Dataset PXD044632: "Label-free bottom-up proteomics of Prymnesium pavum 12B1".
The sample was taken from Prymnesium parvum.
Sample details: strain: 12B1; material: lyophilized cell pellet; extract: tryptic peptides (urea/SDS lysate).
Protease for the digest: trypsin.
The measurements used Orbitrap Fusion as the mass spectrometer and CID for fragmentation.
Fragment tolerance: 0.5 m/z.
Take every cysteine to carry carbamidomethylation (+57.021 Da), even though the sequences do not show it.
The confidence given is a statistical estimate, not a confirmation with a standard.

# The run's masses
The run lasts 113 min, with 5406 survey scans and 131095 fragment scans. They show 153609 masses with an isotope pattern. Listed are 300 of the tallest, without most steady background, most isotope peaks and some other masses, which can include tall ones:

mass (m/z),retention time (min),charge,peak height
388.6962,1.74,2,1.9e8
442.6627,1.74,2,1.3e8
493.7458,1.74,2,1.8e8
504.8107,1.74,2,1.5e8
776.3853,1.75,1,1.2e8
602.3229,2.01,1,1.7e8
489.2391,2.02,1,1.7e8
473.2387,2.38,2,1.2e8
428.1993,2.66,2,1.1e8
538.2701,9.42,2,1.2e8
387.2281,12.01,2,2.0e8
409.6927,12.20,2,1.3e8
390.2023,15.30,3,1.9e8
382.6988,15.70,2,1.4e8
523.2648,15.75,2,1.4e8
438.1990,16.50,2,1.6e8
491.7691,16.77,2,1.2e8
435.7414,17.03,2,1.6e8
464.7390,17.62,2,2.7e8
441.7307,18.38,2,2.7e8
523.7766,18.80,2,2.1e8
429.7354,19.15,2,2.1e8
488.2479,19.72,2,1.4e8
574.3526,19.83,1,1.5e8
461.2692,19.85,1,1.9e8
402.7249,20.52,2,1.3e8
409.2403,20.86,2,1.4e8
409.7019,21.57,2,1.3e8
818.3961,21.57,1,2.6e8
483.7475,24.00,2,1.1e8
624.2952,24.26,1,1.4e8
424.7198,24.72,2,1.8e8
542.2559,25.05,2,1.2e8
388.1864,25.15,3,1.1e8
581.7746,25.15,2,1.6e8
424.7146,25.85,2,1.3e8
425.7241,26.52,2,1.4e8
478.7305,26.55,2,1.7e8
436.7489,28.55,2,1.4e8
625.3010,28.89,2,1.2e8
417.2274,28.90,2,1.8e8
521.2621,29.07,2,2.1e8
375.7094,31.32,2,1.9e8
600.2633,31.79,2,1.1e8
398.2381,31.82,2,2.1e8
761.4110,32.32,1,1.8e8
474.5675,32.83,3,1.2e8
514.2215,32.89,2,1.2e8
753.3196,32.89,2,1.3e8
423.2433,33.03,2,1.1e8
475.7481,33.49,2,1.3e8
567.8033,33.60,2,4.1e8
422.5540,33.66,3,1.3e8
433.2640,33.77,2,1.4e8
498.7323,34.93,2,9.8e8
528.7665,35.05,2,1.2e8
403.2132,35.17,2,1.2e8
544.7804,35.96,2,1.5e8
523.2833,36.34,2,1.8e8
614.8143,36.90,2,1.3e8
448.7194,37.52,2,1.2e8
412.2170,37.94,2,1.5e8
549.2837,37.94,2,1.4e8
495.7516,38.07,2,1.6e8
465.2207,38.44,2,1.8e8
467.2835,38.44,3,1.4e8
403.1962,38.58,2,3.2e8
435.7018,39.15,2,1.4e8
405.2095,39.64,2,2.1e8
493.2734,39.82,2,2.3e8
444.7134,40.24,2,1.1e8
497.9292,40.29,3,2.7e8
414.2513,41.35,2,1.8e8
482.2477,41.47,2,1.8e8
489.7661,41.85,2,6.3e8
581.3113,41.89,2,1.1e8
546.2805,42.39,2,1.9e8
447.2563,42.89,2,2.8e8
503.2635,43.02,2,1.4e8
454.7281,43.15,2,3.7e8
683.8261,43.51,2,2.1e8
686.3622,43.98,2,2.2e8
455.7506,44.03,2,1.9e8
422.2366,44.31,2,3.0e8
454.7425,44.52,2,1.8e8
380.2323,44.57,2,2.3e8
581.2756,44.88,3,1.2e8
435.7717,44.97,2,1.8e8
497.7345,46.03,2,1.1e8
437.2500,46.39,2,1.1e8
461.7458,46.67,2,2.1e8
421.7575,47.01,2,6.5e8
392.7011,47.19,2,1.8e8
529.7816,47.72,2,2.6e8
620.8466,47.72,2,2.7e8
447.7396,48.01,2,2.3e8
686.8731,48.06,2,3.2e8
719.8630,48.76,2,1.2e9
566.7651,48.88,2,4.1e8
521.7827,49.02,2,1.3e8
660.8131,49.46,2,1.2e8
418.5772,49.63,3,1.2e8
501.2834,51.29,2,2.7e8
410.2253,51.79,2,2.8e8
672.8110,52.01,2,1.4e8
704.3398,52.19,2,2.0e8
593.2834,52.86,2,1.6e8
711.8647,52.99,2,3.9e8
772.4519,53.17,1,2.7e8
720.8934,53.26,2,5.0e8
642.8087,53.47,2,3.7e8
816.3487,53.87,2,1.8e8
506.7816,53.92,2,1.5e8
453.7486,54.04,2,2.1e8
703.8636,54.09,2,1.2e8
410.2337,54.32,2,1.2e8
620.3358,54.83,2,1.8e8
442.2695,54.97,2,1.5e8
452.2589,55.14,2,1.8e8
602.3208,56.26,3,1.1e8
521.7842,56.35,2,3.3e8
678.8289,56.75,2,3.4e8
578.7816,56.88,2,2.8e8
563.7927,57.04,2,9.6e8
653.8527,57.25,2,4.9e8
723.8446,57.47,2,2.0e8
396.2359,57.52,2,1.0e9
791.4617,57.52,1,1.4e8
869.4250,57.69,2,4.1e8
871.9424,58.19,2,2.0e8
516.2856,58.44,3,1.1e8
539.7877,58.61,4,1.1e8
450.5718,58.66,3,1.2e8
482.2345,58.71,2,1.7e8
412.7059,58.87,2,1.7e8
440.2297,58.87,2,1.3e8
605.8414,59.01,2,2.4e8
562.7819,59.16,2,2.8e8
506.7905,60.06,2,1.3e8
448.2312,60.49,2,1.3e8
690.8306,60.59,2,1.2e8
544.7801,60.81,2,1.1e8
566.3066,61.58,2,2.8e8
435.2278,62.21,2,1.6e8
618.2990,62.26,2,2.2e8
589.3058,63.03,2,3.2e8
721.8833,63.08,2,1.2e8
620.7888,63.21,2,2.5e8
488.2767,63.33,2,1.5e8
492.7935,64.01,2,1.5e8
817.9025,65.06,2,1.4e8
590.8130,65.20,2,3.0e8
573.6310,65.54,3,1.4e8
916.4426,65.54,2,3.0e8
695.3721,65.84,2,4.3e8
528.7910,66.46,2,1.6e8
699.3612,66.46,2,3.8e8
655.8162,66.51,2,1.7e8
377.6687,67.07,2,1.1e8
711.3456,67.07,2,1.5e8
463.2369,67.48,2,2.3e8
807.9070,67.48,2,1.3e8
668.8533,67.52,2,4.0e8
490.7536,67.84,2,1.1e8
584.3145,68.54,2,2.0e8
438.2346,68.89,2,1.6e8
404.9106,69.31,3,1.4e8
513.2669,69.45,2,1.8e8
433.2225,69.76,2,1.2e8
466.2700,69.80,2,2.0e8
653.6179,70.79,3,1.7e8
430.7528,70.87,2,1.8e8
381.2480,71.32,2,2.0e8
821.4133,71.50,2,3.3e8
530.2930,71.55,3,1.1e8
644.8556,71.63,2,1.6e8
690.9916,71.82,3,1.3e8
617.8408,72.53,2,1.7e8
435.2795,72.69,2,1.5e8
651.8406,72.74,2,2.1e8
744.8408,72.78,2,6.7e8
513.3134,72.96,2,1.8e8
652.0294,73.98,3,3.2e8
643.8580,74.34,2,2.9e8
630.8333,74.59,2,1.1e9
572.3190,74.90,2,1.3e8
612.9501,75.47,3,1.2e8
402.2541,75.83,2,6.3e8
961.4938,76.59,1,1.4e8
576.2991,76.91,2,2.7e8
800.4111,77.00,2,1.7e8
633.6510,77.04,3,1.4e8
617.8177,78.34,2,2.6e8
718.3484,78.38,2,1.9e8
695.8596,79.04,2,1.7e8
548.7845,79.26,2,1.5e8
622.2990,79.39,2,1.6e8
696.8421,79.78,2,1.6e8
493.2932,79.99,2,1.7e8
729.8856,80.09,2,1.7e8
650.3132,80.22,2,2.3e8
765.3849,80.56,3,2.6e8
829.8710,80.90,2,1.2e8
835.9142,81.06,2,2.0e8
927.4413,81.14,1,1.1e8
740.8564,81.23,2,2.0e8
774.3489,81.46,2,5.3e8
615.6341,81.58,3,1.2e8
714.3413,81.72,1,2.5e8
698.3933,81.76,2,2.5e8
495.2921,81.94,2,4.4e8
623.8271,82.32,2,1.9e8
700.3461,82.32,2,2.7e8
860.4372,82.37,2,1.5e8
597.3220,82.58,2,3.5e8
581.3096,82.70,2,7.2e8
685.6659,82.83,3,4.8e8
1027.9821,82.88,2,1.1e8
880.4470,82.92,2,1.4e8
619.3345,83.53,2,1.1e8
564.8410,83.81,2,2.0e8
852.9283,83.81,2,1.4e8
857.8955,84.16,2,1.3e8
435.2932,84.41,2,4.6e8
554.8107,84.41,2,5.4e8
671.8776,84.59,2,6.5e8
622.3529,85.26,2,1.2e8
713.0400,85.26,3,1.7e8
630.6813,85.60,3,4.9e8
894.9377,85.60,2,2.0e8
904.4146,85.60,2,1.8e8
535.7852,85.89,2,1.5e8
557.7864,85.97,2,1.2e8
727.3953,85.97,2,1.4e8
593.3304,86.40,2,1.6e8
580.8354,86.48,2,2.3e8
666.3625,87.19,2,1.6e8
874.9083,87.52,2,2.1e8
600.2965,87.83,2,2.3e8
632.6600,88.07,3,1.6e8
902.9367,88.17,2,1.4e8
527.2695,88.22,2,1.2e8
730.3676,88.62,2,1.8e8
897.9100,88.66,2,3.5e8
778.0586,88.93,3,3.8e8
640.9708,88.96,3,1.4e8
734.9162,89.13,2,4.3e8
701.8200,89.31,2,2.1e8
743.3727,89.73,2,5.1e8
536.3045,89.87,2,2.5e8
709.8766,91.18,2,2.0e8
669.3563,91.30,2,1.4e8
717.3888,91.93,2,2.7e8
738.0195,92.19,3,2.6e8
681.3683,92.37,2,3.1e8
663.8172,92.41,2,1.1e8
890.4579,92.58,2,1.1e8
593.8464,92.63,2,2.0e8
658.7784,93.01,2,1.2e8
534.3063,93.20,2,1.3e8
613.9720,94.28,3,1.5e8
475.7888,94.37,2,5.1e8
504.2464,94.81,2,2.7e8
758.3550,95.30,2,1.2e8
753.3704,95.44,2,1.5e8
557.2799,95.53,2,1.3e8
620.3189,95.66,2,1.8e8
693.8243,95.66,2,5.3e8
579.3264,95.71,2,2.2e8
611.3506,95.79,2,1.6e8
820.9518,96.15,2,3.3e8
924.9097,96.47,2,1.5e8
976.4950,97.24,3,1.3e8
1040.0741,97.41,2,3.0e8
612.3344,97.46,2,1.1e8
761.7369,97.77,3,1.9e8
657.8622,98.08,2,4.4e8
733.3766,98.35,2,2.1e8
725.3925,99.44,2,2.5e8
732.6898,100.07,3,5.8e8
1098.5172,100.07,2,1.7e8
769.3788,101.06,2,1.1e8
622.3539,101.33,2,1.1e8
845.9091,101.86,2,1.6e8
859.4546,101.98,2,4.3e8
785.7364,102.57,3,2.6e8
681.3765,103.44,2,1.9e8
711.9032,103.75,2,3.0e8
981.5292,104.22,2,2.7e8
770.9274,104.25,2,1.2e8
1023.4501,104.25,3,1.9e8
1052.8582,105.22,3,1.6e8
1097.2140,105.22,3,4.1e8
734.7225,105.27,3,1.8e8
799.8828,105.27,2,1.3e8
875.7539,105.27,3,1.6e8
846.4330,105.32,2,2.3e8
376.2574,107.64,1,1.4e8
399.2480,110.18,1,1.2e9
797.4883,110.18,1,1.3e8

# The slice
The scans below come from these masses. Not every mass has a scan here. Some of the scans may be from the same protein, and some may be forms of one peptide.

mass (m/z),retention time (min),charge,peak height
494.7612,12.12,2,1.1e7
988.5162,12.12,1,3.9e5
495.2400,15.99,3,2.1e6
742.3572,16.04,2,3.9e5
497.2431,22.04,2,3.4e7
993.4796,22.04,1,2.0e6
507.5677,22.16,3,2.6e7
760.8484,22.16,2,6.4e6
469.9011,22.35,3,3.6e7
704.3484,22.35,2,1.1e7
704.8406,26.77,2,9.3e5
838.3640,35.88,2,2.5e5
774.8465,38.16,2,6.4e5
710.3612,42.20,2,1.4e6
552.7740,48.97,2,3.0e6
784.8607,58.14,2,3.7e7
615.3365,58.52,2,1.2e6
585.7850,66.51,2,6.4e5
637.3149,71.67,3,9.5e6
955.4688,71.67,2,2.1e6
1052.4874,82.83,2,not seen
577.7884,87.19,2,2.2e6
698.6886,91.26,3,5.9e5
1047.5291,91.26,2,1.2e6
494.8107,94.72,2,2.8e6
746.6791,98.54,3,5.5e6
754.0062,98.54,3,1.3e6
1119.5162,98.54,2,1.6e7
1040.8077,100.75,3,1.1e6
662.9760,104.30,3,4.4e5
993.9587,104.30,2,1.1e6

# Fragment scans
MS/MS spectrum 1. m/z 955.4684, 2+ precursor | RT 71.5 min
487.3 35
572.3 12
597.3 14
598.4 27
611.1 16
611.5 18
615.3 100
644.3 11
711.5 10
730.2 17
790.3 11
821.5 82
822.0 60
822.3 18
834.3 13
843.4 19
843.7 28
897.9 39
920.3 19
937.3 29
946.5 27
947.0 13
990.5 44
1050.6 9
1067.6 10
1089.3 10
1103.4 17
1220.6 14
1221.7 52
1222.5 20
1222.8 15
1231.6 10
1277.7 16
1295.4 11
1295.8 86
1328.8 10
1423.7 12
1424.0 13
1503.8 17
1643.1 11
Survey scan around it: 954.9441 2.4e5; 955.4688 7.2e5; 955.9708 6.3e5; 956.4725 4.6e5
Leading candidate: DKYGTNQLFLDQPSAGR
Estimated confidence: 99%
Protein: Uncharacterized protein (AB1Y20_020110, A0AB34JU89)
Peak identities: y5 at 487.3, y6-H2O at 597.3, y6-NH3 at 598.4, y6 at 615.3, y7 at 730.2, b7-NH3 at 790.3, y15^2+ at 834.3, y8 at 843.4, y16^2+ at 897.9, b8 at 920.3, precursor-H2O^2+ at 946.5, y9 at 990.5, b9-NH3 at 1050.6, b9 at 1067.6, y10 at 1103.4, y11 at 1231.6, b11-H2O at 1277.7, b11 at 1295.8, b12 at 1423.7, y14 at 1503.8

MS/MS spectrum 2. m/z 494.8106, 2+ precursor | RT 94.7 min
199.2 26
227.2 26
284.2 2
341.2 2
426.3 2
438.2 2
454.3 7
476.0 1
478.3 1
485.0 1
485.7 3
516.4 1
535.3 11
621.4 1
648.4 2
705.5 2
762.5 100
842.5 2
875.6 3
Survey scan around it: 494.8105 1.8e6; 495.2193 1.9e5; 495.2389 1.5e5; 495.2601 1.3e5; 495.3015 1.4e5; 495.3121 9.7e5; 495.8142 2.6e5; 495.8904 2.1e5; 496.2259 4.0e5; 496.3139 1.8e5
Leading candidate: IIGGIGAFLK
Estimated confidence: 99%
Protein: AP complex subunit beta (AB1Y20_021849, A0AB34JNJ4)
Peak identities: a2 at 199.2, b2 at 227.2, b3 at 284.2, b4 at 341.2, a5 at 426.3, b5 at 454.3, y4 at 478.3, precursor-H2O^2+ at 485.7, y5 at 535.3, y6 at 648.4, y7 at 705.5, y8 at 762.5, b9 at 842.5, y9 at 875.6

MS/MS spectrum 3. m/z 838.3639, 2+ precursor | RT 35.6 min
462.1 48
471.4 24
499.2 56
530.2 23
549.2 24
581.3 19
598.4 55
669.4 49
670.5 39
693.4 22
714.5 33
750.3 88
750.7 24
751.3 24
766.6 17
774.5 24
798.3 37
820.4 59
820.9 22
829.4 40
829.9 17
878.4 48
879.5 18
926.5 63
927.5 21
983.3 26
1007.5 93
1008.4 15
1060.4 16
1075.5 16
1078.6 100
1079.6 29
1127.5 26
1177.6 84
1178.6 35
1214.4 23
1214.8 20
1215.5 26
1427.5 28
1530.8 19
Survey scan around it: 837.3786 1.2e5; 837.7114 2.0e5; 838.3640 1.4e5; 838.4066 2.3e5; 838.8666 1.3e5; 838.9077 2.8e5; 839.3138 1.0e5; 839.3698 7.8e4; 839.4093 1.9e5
Leading candidate: TM[Oxidation]GGVSM[Oxidation]EYSAGAGPTK
Estimated confidence: 90%
Protein: Dynein intermediate chain (AB1Y20_017405, A0AB34JN29)
Peak identities: b5 at 462.1, y6 at 530.2, b6 at 549.2, y15^2+ at 714.5, precursor-H2O^2+ at 829.4, b10 at 1075.5, y11 at 1127.5, y12 at 1214.4, y15 at 1427.5

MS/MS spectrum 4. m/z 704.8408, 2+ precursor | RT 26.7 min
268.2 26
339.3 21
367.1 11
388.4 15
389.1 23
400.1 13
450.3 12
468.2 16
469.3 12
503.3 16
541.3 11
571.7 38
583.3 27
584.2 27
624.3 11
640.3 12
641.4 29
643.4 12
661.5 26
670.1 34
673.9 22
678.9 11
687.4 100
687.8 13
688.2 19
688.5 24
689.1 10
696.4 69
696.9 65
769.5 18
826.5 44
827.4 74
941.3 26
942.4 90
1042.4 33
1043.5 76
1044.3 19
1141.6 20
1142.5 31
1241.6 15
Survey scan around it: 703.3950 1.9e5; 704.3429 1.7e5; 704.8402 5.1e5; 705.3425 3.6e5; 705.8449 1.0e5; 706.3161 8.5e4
Leading candidate: APVVTN[Deamidated]GEHDVNR
Estimated confidence: 98%
Protein: Uncharacterized protein (AB1Y20_020110, A0AB34JU89)
Peak identities: b3 at 268.2, a4 at 339.3, b4 at 367.1, y3 at 388.4, b5-H2O at 450.3, b5 at 468.2, y4 at 503.3, y10^2+ at 571.7, b6 at 583.3, y5 or b7 at 640.3, b8 or y6 at 769.5, y7 at 826.5, y8 at 941.3, y9 at 1042.4, y10 at 1141.6

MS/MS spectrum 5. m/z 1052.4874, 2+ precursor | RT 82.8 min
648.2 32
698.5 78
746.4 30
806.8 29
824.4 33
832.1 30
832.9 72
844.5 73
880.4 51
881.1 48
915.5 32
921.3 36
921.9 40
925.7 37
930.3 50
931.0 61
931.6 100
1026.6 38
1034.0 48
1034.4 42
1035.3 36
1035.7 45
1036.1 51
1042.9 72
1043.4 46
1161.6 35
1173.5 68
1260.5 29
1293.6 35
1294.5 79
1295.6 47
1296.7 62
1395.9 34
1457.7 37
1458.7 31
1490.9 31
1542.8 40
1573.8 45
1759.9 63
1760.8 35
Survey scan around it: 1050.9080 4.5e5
Leading candidate: SSQVEGPFVEEAPSELQDR
Estimated confidence: 90%
Protein: AP complex subunit beta (AB1Y20_021849, A0AB34JNJ4)
Peak identities: b8 at 832.1, y7 at 844.5, y8 at 915.5, b9 at 931.6, precursor-H2O^2+ at 1043.4, y10 at 1173.5, b12 at 1260.5, y14 at 1573.8

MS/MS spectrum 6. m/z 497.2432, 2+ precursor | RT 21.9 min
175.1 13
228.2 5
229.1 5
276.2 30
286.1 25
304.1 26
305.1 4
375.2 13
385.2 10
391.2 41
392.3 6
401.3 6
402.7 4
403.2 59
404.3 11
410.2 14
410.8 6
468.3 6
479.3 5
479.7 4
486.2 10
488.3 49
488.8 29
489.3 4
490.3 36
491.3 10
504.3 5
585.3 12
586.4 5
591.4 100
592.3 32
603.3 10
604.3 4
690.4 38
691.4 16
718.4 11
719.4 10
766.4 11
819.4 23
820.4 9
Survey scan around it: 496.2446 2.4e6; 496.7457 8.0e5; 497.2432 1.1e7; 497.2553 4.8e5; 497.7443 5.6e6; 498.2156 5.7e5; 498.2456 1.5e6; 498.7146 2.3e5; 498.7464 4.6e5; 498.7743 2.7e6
Leading candidate: SSEVTVDTR
Estimated confidence: 99%
Protein: Uncharacterized protein (AB1Y20_020110, A0AB34JU89)
Peak identities: b2 or y1 at 175.1, y2 at 276.2, b3-H2O at 286.1, b3 at 304.1, a4 at 375.2, b4-H2O at 385.2, y3 at 391.2, y3 M+1 at 392.3, y7-H2O^2+ at 401.3, b4 at 403.2, b4 M+1 at 404.3, y7^2+ at 410.2, b5-H2O at 486.2, precursor-H2O^2+ at 488.3, y4 at 490.3, y4 M+1 at 491.3, b5 at 504.3, b6-H2O at 585.3, b6-H2O M+1 at 586.4, y5 at 591.4, y5 M+1 at 592.3, b6 at 603.3, b6 M+1 at 604.3, y6 at 690.4, y6 M+1 at 691.4, b7 at 718.4, y7 or b8 at 819.4

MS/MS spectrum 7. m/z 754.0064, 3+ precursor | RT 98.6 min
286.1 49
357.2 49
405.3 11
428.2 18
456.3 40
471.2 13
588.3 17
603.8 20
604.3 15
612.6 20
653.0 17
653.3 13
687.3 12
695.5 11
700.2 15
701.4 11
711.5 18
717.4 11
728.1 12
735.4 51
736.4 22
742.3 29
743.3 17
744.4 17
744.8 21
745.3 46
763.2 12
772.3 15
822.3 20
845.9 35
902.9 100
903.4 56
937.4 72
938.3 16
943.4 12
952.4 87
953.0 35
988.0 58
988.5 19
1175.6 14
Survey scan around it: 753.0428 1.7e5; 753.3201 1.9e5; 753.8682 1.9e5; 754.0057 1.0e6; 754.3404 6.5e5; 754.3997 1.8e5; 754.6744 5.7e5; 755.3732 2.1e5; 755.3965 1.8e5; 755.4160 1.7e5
Leading candidate: DGLAVNFDPTATVDSGCITER + a sodium ion in place of a proton (+21.982 Da) (site open)
Estimated confidence: 40%
Other possibilities: other (prob. 60%)
Protein: Uncharacterized protein (AB1Y20_020110, A0AB34JU89), if the peptide is right
Peak identities: b3 at 286.1, b4 at 357.2, y3 at 405.3, b5 at 456.3, b12-H2O^2+ at 603.8, b13-H2O^2+ at 653.3, b7 at 717.4, y6 at 735.4, y6 M+1 at 736.4, y14^2+ at 772.3, y7 at 822.3, y15^2+ at 845.9, y16^2+ at 902.9, y8 at 937.4, y8 M+1 at 938.3, y17-H2O^2+ at 943.4, y17^2+ at 952.4, y18^2+ at 988.0

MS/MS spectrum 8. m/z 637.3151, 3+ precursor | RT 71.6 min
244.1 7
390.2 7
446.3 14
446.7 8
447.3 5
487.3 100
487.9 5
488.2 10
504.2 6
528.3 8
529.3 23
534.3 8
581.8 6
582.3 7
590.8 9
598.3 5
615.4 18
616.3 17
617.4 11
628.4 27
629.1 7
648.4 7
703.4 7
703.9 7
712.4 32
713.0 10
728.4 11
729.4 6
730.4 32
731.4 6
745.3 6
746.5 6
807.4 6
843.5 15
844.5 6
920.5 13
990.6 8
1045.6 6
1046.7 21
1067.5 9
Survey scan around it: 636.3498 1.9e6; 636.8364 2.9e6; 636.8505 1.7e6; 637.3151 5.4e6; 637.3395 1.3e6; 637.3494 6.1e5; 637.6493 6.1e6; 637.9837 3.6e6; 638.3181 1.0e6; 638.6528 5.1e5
Same neutral mass as scan 1, in a different charge state and at about the same time. The peaks in common include that scan's b8, b9, y5, y6, y7, y8 and y9.
Leading candidate: DKYGTNQLFLDQPSAGR
Estimated confidence: 99%
Protein: Uncharacterized protein (AB1Y20_020110, A0AB34JU89)
Peak identities: b4-H2O at 446.3, y5 at 487.3, b9^2+ at 534.3, b10^2+ at 590.8, y6-NH3 at 598.3, y6 at 615.4, b11^2+ at 648.4, b12-H2O^2+ at 703.4, b12^2+ at 712.4, y7 at 730.4, y7 M+1 at 731.4, b7 at 807.4, y8 at 843.5, y8 M+1 at 844.5, b8 at 920.5, y9 at 990.6, b9 at 1067.5

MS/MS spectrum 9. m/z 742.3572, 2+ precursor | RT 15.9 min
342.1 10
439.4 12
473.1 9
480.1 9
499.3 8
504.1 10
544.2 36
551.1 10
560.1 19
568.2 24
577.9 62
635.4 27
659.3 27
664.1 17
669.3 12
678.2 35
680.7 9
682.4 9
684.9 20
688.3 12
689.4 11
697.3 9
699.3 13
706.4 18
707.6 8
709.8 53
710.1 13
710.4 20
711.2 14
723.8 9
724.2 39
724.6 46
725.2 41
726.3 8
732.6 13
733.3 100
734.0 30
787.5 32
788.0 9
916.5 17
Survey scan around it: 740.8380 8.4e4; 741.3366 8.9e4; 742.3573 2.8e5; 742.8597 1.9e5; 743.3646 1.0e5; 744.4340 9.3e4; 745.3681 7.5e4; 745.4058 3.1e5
Leading candidate: DVDHTEKDQIQR
Estimated confidence: 99%
Protein: Dynein intermediate chain (AB1Y20_017405, A0AB34JN29)
Peak identities: y4 at 544.2, b5 at 568.2, y9^2+ at 577.9, y10^2+ at 635.4, y5 at 659.3, y11^2+ at 684.9, b6 at 697.3, precursor-H2O^2+ at 733.3, y6 at 787.5, y7 at 916.5

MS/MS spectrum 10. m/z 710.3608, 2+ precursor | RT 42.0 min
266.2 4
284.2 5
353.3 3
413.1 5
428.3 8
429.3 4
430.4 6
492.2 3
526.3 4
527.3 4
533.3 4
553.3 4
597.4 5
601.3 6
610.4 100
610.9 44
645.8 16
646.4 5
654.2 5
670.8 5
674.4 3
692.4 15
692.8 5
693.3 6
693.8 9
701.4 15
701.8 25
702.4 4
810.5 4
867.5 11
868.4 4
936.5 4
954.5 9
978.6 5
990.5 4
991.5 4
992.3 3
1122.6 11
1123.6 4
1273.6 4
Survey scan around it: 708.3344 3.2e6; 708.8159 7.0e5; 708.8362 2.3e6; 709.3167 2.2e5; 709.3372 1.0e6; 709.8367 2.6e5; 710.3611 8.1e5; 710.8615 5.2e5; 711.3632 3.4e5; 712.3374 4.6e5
Leading candidate: [Acetyl]-SAPPASGGVQIEHK
Estimated confidence: 99%
Protein: AP complex subunit beta (AB1Y20_021849, A0AB34JNJ4)
Peak identities: y2-H2O at 266.2, y2 at 284.2, y3 at 413.1, y4 at 526.3, b6 at 553.3, b7 or y12^2+ at 610.4, y13^2+ at 645.8, y5 at 654.2, precursor-H2O^2+ at 701.4, y7 at 810.5, y8 at 867.5, y8 M+1 at 868.4, y9-H2O at 936.5, y9 at 954.5, b11-NH3 at 990.5, y11 at 1122.6, y11 M+1 at 1123.6

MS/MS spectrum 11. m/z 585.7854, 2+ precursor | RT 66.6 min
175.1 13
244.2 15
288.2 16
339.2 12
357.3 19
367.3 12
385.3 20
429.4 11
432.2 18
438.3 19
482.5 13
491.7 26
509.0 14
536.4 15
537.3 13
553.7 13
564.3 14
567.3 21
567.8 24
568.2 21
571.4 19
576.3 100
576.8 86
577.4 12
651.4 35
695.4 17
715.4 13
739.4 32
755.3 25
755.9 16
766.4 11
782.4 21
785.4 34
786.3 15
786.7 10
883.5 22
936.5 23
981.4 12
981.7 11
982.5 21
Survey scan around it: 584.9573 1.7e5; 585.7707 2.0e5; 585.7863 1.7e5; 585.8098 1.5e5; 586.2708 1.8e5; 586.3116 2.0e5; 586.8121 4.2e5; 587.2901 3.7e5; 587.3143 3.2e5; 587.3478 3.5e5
Leading candidate: [Acetyl]-M[Oxidation]EITTVYQK
Estimated confidence: 95%
Protein: Dynein intermediate chain (AB1Y20_017405, A0AB34JN29)
Peak identities: b3 at 432.2, y3 at 438.3, precursor-H2O^2+ at 576.3, b6-H2O at 715.4, y6 at 739.4, y8 at 981.4

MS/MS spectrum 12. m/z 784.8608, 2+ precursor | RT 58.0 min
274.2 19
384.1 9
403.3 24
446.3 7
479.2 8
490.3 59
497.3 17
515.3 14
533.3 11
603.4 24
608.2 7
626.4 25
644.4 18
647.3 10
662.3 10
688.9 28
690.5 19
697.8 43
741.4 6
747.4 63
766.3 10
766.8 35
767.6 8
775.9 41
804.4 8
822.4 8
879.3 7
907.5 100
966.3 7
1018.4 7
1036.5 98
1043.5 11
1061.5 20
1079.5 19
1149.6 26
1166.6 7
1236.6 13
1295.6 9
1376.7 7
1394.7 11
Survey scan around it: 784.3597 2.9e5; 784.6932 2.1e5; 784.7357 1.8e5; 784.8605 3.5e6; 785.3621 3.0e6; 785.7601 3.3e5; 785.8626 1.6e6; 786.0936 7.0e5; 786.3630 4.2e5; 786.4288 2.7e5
Leading candidate: SSTGSLECGSLSEVR
Estimated confidence: 99%
Protein: Uncharacterized protein (AB1Y20_020110, A0AB34JU89)
Peak identities: y2 at 274.2, y3 at 403.3, y4 at 490.3, b6-H2O at 515.3, b6 at 533.3, y5 at 603.4, b7-H2O at 644.4, y12^2+ at 647.3, b7 at 662.3, y13-H2O^2+ at 688.9, y6 at 690.5, y13^2+ at 697.8, y14^2+ at 741.4, y7 at 747.4, precursor-H2O^2+ at 775.9, b8-H2O at 804.4, b8 at 822.4, b9 at 879.3, y8 at 907.5, b10 at 966.3, y9-H2O at 1018.4, y9 at 1036.5, b11-H2O at 1061.5, b11 at 1079.5, y10 at 1149.6, b12 at 1166.6, y11 at 1236.6, b13 at 1295.6, y13 or b14 at 1394.7

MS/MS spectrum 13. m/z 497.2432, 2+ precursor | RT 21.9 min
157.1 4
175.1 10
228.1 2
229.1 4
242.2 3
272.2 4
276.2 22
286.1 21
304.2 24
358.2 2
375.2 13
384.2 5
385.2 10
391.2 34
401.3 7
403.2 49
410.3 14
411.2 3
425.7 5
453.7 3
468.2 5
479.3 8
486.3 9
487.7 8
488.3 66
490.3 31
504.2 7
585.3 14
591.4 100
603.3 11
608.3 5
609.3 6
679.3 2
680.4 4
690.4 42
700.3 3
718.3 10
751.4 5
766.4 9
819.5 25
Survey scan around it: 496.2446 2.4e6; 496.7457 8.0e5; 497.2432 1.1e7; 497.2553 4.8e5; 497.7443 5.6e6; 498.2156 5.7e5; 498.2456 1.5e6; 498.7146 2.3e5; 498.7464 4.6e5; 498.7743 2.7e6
The same precursor as scan 6 and at about the same time. Recurring here: that scan's b5, b6, b7, y3, y4, y5, y6 and y7^2+.
Leading candidate: SSEVTVDTR
Estimated confidence: 99%
Protein: Uncharacterized protein (AB1Y20_020110, A0AB34JU89)
Peak identities: b2 or y1 at 175.1, y2 or a3 at 276.2, b3-H2O at 286.1, b3 at 304.2, a4 at 375.2, b4-H2O at 385.2, y3 at 391.2, b4 at 403.2, y7^2+ at 410.3, y8^2+ at 453.7, b5-H2O at 486.3, precursor-H2O^2+ at 488.3, y4 at 490.3, b5 at 504.2, b6-H2O at 585.3, y5 at 591.4, b6 at 603.3, y6 at 690.4, b7-H2O at 700.3, b7 at 718.3, y7 at 819.5

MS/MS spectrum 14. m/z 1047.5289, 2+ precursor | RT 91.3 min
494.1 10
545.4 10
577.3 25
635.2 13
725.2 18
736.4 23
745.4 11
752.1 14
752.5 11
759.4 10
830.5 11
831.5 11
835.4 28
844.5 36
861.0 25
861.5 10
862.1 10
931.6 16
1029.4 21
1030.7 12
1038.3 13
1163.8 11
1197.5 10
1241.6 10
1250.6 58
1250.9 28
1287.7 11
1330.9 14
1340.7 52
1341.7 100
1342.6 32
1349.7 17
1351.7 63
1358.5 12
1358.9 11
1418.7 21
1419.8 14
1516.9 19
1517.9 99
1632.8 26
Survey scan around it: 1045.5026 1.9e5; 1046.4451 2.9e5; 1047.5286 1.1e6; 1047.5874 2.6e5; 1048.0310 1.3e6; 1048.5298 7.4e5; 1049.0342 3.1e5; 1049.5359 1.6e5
Leading candidate: AAVGYDPAVSNTIVNGATFAR
Estimated confidence: 90%
Protein: Uncharacterized protein (AB1Y20_020110, A0AB34JU89)
Peak identities: y4 at 494.1, b6 at 577.3, y7 at 736.4, b8 at 745.4, y15^2+ at 759.4, y8 at 835.4, b9 at 844.5, b10 or y9-NH3 at 931.6, y11 at 1163.8, b13-H2O at 1241.6, y12 at 1250.6, b14-H2O at 1340.7, b14-NH3 at 1341.7, b14-NH3 M+1 at 1342.6, y13 at 1349.7, b14 at 1358.5, y15 at 1517.9, y16 at 1632.8

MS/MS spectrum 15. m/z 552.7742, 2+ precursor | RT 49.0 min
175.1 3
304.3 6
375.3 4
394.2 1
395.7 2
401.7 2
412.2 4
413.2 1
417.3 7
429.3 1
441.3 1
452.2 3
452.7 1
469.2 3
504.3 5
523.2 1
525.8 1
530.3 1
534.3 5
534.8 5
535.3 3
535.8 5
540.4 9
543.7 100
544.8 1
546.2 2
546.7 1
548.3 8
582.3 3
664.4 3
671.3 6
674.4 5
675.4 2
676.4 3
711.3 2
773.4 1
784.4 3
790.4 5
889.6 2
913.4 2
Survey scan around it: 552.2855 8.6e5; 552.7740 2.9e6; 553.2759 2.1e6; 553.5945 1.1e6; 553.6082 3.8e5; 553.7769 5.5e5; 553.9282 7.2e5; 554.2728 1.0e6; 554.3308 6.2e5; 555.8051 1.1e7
Leading candidate: QSVNQMLER
Estimated confidence: 99%
Protein: Dynein intermediate chain (AB1Y20_017405, A0AB34JN29)
Peak identities: y1 at 175.1, y2 at 304.3, y6^2+ at 395.7, b4-NH3 at 412.2, b4-NH3 M+1 at 413.2, y3 at 417.3, b4 at 429.3, b5-NH3 at 540.4, precursor-H2O^2+ at 543.7, y4 at 548.3, b6-NH3 at 671.3, y5 at 676.4, b7-NH3 at 784.4, y6 at 790.4, y7 at 889.6

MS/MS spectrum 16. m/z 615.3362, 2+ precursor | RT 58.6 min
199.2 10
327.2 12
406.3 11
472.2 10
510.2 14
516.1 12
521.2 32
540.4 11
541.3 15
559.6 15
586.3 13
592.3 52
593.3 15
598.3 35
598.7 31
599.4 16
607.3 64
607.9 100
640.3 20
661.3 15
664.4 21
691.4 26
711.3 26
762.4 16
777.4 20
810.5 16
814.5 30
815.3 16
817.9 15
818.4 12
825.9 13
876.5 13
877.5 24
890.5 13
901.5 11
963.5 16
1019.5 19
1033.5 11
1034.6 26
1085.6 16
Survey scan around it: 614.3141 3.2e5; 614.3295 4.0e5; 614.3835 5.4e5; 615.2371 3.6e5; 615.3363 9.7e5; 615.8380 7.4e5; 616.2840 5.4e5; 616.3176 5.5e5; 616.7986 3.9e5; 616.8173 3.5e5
Leading candidate: no peptide assigned

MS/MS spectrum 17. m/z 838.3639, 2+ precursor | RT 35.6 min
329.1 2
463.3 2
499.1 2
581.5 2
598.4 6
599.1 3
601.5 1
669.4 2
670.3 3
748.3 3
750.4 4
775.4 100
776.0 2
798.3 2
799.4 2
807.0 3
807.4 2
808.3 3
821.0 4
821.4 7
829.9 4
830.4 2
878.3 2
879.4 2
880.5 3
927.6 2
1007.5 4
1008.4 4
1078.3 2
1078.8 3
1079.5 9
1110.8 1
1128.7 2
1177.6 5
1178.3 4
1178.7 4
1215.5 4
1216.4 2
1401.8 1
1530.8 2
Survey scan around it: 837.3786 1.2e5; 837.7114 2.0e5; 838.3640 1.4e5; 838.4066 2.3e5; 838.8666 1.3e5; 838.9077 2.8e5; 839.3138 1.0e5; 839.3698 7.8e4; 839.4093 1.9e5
Leading candidate: TM[Oxidation]GGVSM[Oxidation]EYSAGAGPTK
Estimated confidence: 60%
Other possibilities: HSYSGHEQTTQTGSR (prob. 5%); other (prob. 35%)
More than one sequence is compatible with the scan.
Protein: Dynein intermediate chain (AB1Y20_017405, A0AB34JN29), if the peptide is right
Peak identities (first sequence): y8-H2O at 670.3, b8-H2O at 807.4, b8-NH3 at 808.3

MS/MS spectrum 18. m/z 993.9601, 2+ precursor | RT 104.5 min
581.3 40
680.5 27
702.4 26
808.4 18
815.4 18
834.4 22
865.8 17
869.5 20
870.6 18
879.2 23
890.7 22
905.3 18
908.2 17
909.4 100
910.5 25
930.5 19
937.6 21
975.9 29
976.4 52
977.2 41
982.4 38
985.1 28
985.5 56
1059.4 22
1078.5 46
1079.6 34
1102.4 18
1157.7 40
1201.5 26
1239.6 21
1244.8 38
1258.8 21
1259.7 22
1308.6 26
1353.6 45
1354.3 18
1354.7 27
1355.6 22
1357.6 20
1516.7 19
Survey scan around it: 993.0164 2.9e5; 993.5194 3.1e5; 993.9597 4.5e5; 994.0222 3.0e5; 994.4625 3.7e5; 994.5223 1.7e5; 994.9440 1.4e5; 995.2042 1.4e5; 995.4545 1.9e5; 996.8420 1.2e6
Leading candidate: ELDLYNCAVTQVENYR
Estimated confidence: 99%
Protein: Dynein assembly factor 1, axonemal homolog (AB1Y20_003176, A0AB34JD29)
Peak identities: y4 at 581.3, y5 at 680.5, y6 at 808.4, y13^2+ at 815.4, b7 at 908.2, y7 at 909.4, y7 M+1 at 910.5, precursor-H2O^2+ at 985.1, b9 at 1078.5, y10 at 1239.6, y11 at 1353.6, y12 at 1516.7

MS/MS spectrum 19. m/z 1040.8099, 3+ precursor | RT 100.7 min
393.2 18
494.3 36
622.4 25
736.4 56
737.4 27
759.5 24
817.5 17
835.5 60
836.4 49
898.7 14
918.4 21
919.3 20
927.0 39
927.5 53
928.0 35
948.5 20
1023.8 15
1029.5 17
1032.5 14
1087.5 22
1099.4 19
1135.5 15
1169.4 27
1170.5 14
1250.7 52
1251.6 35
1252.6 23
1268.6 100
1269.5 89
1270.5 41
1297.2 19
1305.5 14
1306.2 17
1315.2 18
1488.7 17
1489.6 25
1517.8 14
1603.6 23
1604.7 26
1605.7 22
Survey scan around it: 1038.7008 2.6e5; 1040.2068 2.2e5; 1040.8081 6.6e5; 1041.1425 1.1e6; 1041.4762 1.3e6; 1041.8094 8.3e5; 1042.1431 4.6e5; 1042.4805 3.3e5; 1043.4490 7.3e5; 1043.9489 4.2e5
Compared with scan 14, this peptide measures about 1026.36 Da heavier. Shared peaks include scan 14's y4, y7, y8, y12, y15 and y15^2+. Shifted by that mass: that scan's b6 to 1603.6 (b15 here).
Leading candidate: GCM[Oxidation]M[Oxidation]PPTGYAAVGYDPAVSNTIVNGATFAR
Estimated confidence: 90%
Protein: Uncharacterized protein (AB1Y20_020110, A0AB34JU89)
Peak identities: y3 at 393.2, y4 at 494.3, y6 at 622.4, y7 at 736.4, y7 M+1 at 737.4, y15^2+ at 759.5, y8 at 835.5, y17^2+ at 898.7, y18^2+ at 927.0, y9 at 948.5, y10-NH3 at 1032.5, b11 at 1169.4, b11 M+1 at 1170.5, y12 at 1250.7, y12 M+1 at 1251.6, b12 at 1268.6, b12 M+1 at 1269.5, y26^2+ at 1305.5, b14 at 1488.7, y15 at 1517.8, b15 at 1603.6, b15 M+1 at 1604.7

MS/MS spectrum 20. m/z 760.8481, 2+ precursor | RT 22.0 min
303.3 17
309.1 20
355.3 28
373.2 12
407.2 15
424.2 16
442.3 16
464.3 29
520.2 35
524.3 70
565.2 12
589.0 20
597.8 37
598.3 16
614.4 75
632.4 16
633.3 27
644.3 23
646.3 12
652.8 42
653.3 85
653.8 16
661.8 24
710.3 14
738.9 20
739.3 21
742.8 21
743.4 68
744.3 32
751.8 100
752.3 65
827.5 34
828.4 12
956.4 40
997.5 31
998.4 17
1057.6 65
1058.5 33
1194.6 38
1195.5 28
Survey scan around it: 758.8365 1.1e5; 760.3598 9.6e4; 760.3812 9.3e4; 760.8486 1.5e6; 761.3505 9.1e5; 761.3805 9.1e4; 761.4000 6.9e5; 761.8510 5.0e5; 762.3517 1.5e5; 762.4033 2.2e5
Leading candidate: TPQHTESTDYVSR
Estimated confidence: 99%
Protein: Uncharacterized protein (AB1Y20_020110, A0AB34JU89)
Peak identities: b3-H2O at 309.1, b4 at 464.3, y4 at 524.3, b5 at 565.2, y10-H2O^2+ at 589.0, y10^2+ at 597.8, y11^2+ at 661.8, y12^2+ at 710.3, precursor-H2O^2+ at 751.8, y7 at 827.5, y7 M+1 at 828.4, y8 at 956.4, b9 at 997.5, b9 M+1 at 998.4, y9 at 1057.6, y9 M+1 at 1058.5, y10 at 1194.6, y10 M+1 at 1195.5

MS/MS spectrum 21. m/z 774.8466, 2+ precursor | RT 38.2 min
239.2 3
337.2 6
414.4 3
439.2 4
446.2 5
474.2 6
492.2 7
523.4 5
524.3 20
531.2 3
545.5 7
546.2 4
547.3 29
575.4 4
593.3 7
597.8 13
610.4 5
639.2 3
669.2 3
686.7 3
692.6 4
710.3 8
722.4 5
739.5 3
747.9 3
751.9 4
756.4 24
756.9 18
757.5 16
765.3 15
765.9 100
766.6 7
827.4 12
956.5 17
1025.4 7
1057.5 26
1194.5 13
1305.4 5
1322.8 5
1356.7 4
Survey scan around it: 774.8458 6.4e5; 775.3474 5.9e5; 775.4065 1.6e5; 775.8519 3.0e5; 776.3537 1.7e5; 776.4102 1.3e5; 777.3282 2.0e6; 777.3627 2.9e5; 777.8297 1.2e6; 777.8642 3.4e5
Against scan 20, this peptide measures about 28.00 Da heavier. The peaks in common include scan 20's y4, y7, y8, y9, y10, y10^2+ and y12^2+. Moved by the same mass: that scan's b4 to 492.2, b5 to 593.3, b9 to 1025.4.
Leading candidate: [Formyl]-TPQHTESTDYVSR
Estimated confidence: 85%
Other possibilities: other (prob. 15%)
Protein: Uncharacterized protein (AB1Y20_020110, A0AB34JU89)
Peak identities: b3-H2O at 337.2, y7^2+ at 414.4, b4-H2O at 474.2, b4 at 492.2, y4 at 524.3, b5 at 593.3, y10^2+ at 597.8, y5 at 639.2, y12^2+ at 710.3, precursor-H2O^2+ at 765.9, y7 at 827.4, y8 at 956.5, b9 at 1025.4, y9 at 1057.5, y10 at 1194.5, b12-H2O at 1356.7

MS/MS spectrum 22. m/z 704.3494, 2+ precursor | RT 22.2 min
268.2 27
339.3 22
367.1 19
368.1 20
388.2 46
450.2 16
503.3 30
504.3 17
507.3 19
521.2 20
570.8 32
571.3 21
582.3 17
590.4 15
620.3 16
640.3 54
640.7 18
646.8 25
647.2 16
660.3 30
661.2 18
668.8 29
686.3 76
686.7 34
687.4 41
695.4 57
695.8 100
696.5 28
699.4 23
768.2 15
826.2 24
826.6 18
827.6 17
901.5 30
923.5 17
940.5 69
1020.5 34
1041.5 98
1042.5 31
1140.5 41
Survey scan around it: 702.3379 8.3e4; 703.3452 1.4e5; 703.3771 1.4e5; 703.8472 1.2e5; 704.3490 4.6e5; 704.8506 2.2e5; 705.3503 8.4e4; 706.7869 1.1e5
Against scan 4, the neutral mass is about 0.98 Da lighter. Shared peaks include scan 4's b3, b4, y3, y4 and y7.
Leading candidate: APVVTNGEHDVNR
Estimated confidence: 99%
Protein: Uncharacterized protein (AB1Y20_020110, A0AB34JU89)
Peak identities: b3 at 268.2, a4 at 339.3, b4 at 367.1, y3 at 388.2, b5-H2O at 450.2, y4 at 503.3, y9^2+ at 521.2, y10^2+ at 570.8, b6 at 582.3, y11^2+ at 620.3, y5 at 640.3, y12^2+ at 668.8, precursor-H2O^2+ at 695.8, y7 at 826.2, y8 at 940.5, b10 at 1020.5, y9 at 1041.5, y9 M+1 at 1042.5, y10 at 1140.5

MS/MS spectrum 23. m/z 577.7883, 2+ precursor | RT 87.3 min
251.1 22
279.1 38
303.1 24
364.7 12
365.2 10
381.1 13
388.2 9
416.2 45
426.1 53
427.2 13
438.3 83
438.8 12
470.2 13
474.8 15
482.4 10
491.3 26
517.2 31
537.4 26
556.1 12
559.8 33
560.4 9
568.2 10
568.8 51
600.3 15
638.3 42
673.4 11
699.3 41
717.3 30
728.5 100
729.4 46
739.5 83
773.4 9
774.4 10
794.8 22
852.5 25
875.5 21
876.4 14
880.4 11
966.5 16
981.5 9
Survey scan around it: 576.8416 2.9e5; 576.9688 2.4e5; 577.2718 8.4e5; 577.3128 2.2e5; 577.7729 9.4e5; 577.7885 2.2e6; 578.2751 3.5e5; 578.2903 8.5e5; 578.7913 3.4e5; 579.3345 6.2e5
Relative to scan 11, this peptide measures about 15.99 Da lighter. Recurring here: scan 11's y3, y6 and y8. Moved by the same mass: that scan's b3 to 416.2.
Leading candidate: [Acetyl]-MEITTVYQK
Estimated confidence: 99%
Protein: Dynein intermediate chain (AB1Y20_017405, A0AB34JN29)
Peak identities: b2 at 303.1, a3 at 388.2, b3 at 416.2, y3 at 438.3, y8^2+ at 491.3, b4 at 517.2, y4 at 537.4, precursor-H2O^2+ at 568.8, b5-H2O at 600.3, y5 at 638.3, b6 at 717.3, y6 at 739.5, y7 at 852.5, b7 at 880.4, y8 at 981.5

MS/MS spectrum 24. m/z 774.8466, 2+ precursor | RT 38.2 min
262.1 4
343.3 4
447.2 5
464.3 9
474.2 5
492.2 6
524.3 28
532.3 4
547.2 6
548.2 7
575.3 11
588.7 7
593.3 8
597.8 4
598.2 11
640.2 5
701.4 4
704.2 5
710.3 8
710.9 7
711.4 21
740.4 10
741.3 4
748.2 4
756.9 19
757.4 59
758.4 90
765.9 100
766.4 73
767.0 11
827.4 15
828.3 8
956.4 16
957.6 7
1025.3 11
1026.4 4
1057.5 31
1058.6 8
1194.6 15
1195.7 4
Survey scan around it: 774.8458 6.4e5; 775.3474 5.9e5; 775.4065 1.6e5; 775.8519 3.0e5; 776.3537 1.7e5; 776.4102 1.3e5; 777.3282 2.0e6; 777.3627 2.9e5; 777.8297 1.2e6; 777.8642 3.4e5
The same precursor as scan 21 and at about the same time. Recurring here: scan 21's b9, y4, y7, y8, y9, y10, y10^2+ and y12^2+.
Leading candidate: [Formyl]-TPQHTESTDYVSR
Estimated confidence: 90%
Protein: Uncharacterized protein (AB1Y20_020110, A0AB34JU89)
Peak identities: y2 at 262.1, y3-H2O at 343.3, a4 at 464.3, b4-H2O at 474.2, b4 at 492.2, y4 at 524.3, b5-H2O at 575.3, b5 at 593.3, y10^2+ at 598.2, y12-H2O^2+ at 701.4, b6-H2O at 704.2, y12^2+ at 710.3, y6 at 740.4, y6 M+1 at 741.3, precursor-H2O^2+ at 765.9, y7 at 827.4, y7 M+1 at 828.3, y8 at 956.4, y8 M+1 at 957.6, b9 at 1025.3, b9 M+1 at 1026.4, y9 at 1057.5, y9 M+1 at 1058.6, y10 at 1194.6, y10 M+1 at 1195.7

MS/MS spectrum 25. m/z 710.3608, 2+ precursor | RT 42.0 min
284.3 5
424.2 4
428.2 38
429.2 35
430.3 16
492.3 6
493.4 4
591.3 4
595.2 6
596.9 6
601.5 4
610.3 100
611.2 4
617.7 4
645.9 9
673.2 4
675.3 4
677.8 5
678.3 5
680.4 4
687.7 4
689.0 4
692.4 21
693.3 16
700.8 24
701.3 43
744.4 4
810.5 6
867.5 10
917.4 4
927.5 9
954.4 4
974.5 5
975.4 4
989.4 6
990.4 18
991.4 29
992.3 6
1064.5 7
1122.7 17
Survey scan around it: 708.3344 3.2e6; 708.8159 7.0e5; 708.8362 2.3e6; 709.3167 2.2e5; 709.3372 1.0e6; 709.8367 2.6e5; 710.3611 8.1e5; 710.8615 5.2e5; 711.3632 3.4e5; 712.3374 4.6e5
The same precursor as scan 10 and at about the same time. Shared peaks include that scan's y2, y7, y8, y9, y11 and y13^2+.
Leading candidate: [Acetyl]-SAPPASGGVQIEHK
Estimated confidence: 90%
Protein: AP complex subunit beta (AB1Y20_021849, A0AB34JNJ4)
Peak identities: y2 at 284.3, b7 at 610.3, b7 M+1 at 611.2, y13^2+ at 645.9, precursor-H2O^2+ at 701.3, y7 at 810.5, y8 at 867.5, y9 at 954.4, b11-NH3 at 990.4, y11 at 1122.7

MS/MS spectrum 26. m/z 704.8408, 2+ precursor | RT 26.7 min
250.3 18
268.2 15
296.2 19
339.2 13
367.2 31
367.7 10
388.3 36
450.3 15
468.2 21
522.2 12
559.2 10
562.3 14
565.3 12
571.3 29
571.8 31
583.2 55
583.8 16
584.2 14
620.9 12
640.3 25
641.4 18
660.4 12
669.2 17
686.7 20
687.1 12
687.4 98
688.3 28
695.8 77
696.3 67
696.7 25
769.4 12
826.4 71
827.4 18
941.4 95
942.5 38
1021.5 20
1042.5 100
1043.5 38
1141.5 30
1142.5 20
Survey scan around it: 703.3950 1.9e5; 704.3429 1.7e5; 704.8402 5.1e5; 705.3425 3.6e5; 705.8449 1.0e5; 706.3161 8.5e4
Same precursor as scan 4 and at about the same time. The peaks in common include scan 4's b5, b6, y3, y7, y8, y9, y10 and y10^2+.
Leading candidate: APVVTN[Deamidated]GEHDVNR
Estimated confidence: 99%
Protein: Uncharacterized protein (AB1Y20_020110, A0AB34JU89)
Peak identities: b3-H2O at 250.3, b3 at 268.2, a4 at 339.2, b4 at 367.2, y3 at 388.3, b5-H2O at 450.3, b5 at 468.2, y10-H2O^2+ at 562.3, b6-H2O at 565.3, y10^2+ at 571.3, b6 at 583.2, y11^2+ at 620.9, y5 or b7 at 640.3, y12-H2O^2+ at 660.4, precursor-H2O^2+ at 695.8, y6 or b8 at 769.4, y7 at 826.4, y7 M+1 at 827.4, y8 at 941.4, y8 M+1 at 942.5, b10 at 1021.5, y9 at 1042.5, y9 M+1 at 1043.5, y10 at 1141.5, y10 M+1 at 1142.5

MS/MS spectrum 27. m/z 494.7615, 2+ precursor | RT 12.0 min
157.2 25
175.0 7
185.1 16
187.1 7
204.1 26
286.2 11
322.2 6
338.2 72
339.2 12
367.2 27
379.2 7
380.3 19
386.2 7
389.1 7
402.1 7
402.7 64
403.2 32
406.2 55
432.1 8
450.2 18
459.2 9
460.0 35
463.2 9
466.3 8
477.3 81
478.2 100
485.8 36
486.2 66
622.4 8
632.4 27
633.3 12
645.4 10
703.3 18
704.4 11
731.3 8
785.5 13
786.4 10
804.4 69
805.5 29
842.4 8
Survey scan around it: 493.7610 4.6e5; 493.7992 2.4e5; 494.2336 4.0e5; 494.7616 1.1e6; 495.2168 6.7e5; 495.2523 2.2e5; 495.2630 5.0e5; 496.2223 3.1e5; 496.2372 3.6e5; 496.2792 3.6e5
Leading candidate: AITAHQYGK
Estimated confidence: 99%
Protein: Uncharacterized protein (AB1Y20_020110, A0AB34JU89)
Peak identities: a2 at 157.2, b2 at 185.1, y2-NH3 at 187.1, y2 at 204.1, b3 at 286.2, y3 at 367.2, y7^2+ at 402.7, y8-H2O^2+ at 450.2, y8^2+ at 459.2, a5 at 466.3, y4-NH3 at 478.2, precursor-H2O^2+ at 486.2, b6 at 622.4, y5 at 632.4, y5 M+1 at 633.3, y6 at 703.3, b7 at 785.5, y7 at 804.4, y7 M+1 at 805.5, b8 at 842.4

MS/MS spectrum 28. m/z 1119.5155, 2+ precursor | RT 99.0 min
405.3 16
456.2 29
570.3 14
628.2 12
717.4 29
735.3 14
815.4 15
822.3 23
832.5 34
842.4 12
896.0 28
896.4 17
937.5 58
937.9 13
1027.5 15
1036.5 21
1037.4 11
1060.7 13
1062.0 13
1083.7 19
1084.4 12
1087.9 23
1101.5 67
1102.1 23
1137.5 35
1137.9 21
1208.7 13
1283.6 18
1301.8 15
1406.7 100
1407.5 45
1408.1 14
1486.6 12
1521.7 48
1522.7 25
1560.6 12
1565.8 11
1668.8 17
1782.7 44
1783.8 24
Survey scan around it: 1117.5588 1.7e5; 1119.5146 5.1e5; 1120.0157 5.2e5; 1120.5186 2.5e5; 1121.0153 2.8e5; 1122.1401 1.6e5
Leading candidate: DGLAVNFDPTATVDSGCITER
Estimated confidence: 99%
Protein: Uncharacterized protein (AB1Y20_020110, A0AB34JU89)
Peak identities: y3 at 405.3, b5 at 456.2, b6 at 570.3, b7 at 717.4, y6 at 735.3, b8-NH3 at 815.4, y7 at 822.3, b8 at 832.5, y8 at 937.5, y9 at 1036.5, y9 M+1 at 1037.4, y20^2+ at 1062.0, b11 at 1101.5, y10 at 1137.5, y11 at 1208.7, b13-H2O at 1283.6, b13 at 1301.8, y13 at 1406.7, y13 M+1 at 1407.5, b15-NH3 at 1486.6, y14 at 1521.7, y14 M+1 at 1522.7, b16 at 1560.6, y15 at 1668.8, y16 at 1782.7, y16 M+1 at 1783.8

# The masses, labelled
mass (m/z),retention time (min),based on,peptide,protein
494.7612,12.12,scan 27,AITAHQYGK,Uncharacterized protein (A0AB34JU89)
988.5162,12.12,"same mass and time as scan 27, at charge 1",AITAHQYGK,Uncharacterized protein (A0AB34JU89)
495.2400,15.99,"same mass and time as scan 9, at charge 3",DVDHTEKDQIQR,Dynein intermediate chain (A0AB34JN29)
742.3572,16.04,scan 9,DVDHTEKDQIQR,Dynein intermediate chain (A0AB34JN29)
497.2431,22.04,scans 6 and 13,SSEVTVDTR,Uncharacterized protein (A0AB34JU89)
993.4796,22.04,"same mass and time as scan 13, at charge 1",SSEVTVDTR,Uncharacterized protein (A0AB34JU89)
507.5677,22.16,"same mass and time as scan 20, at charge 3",TPQHTESTDYVSR,Uncharacterized protein (A0AB34JU89)
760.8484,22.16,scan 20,TPQHTESTDYVSR,Uncharacterized protein (A0AB34JU89)
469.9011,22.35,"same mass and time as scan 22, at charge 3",APVVTNGEHDVNR,Uncharacterized protein (A0AB34JU89)
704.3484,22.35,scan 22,APVVTNGEHDVNR,Uncharacterized protein (A0AB34JU89)
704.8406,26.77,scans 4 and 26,APVVTN[Deamidated]GEHDVNR,Uncharacterized protein (A0AB34JU89)
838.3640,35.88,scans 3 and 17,TM[Oxidation]GGVSM[Oxidation]EYSAGAGPTK,Dynein intermediate chain (A0AB34JN29)
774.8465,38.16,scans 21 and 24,[Formyl]-TPQHTESTDYVSR,Uncharacterized protein (A0AB34JU89)
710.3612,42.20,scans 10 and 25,[Acetyl]-SAPPASGGVQIEHK,AP complex subunit beta (A0AB34JNJ4)
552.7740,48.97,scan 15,QSVNQMLER,Dynein intermediate chain (A0AB34JN29)
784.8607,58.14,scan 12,SSTGSLECGSLSEVR,Uncharacterized protein (A0AB34JU89)
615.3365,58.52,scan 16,unknown,-
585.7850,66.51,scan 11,[Acetyl]-M[Oxidation]EITTVYQK,Dynein intermediate chain (A0AB34JN29)
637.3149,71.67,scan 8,DKYGTNQLFLDQPSAGR,Uncharacterized protein (A0AB34JU89)
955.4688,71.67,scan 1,DKYGTNQLFLDQPSAGR,Uncharacterized protein (A0AB34JU89)
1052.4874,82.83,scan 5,SSQVEGPFVEEAPSELQDR,AP complex subunit beta (A0AB34JNJ4)
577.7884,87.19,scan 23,[Acetyl]-MEITTVYQK,Dynein intermediate chain (A0AB34JN29)
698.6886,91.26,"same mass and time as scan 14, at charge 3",AAVGYDPAVSNTIVNGATFAR,Uncharacterized protein (A0AB34JU89)
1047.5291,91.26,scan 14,AAVGYDPAVSNTIVNGATFAR,Uncharacterized protein (A0AB34JU89)
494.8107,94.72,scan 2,IIGGIGAFLK,AP complex subunit beta (A0AB34JNJ4)
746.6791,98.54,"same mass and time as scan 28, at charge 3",DGLAVNFDPTATVDSGCITER,Uncharacterized protein (A0AB34JU89)
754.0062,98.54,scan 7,"DGLAVNFDPTATVDSGCITER, carrying a sodium ion in place of a proton (+21.982 Da) at an undetermined site (only a guess)","Uncharacterized protein (A0AB34JU89), if the peptide is right"
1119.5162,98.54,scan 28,DGLAVNFDPTATVDSGCITER,Uncharacterized protein (A0AB34JU89)
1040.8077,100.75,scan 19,GCM[Oxidation]M[Oxidation]PPTGYAAVGYDPAVSNTIVNGATFAR,Uncharacterized protein (A0AB34JU89)
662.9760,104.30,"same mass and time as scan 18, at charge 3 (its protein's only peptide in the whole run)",ELDLYNCAVTQVENYR,"Dynein assembly factor 1, axonemal homolog (A0AB34JD29) (rests on one peptide)"
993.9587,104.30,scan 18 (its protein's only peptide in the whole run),ELDLYNCAVTQVENYR,"Dynein assembly factor 1, axonemal homolog (A0AB34JD29) (rests on one peptide)"

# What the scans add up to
- Scans 1, 4, 6, 8, 12, 13, 14, 19, 20, 21, 22, 24, 26, 27 and 28: 9 peptides of Uncharacterized protein (AB1Y20_020110, A0AB34JU89). These scans cover residues 73-94, 130-161, 173-185, 361-390, 395-415 and 559-567 of its 652 residues. Scan 7 may belong here too.
- Scans 2, 5, 10 and 25: 3 peptides of AP complex subunit beta (AB1Y20_021849, A0AB34JNJ4). These scans cover residues 2-15, 455-464 and 572-590 of its 804 residues.
- Scans 3, 9, 11, 15 and 23: 4 peptides of Dynein intermediate chain (AB1Y20_017405, A0AB34JN29). These scans cover residues 1-9, 85-96, 317-333 and 494-502 of its 567 residues. Scan 17 may belong here too.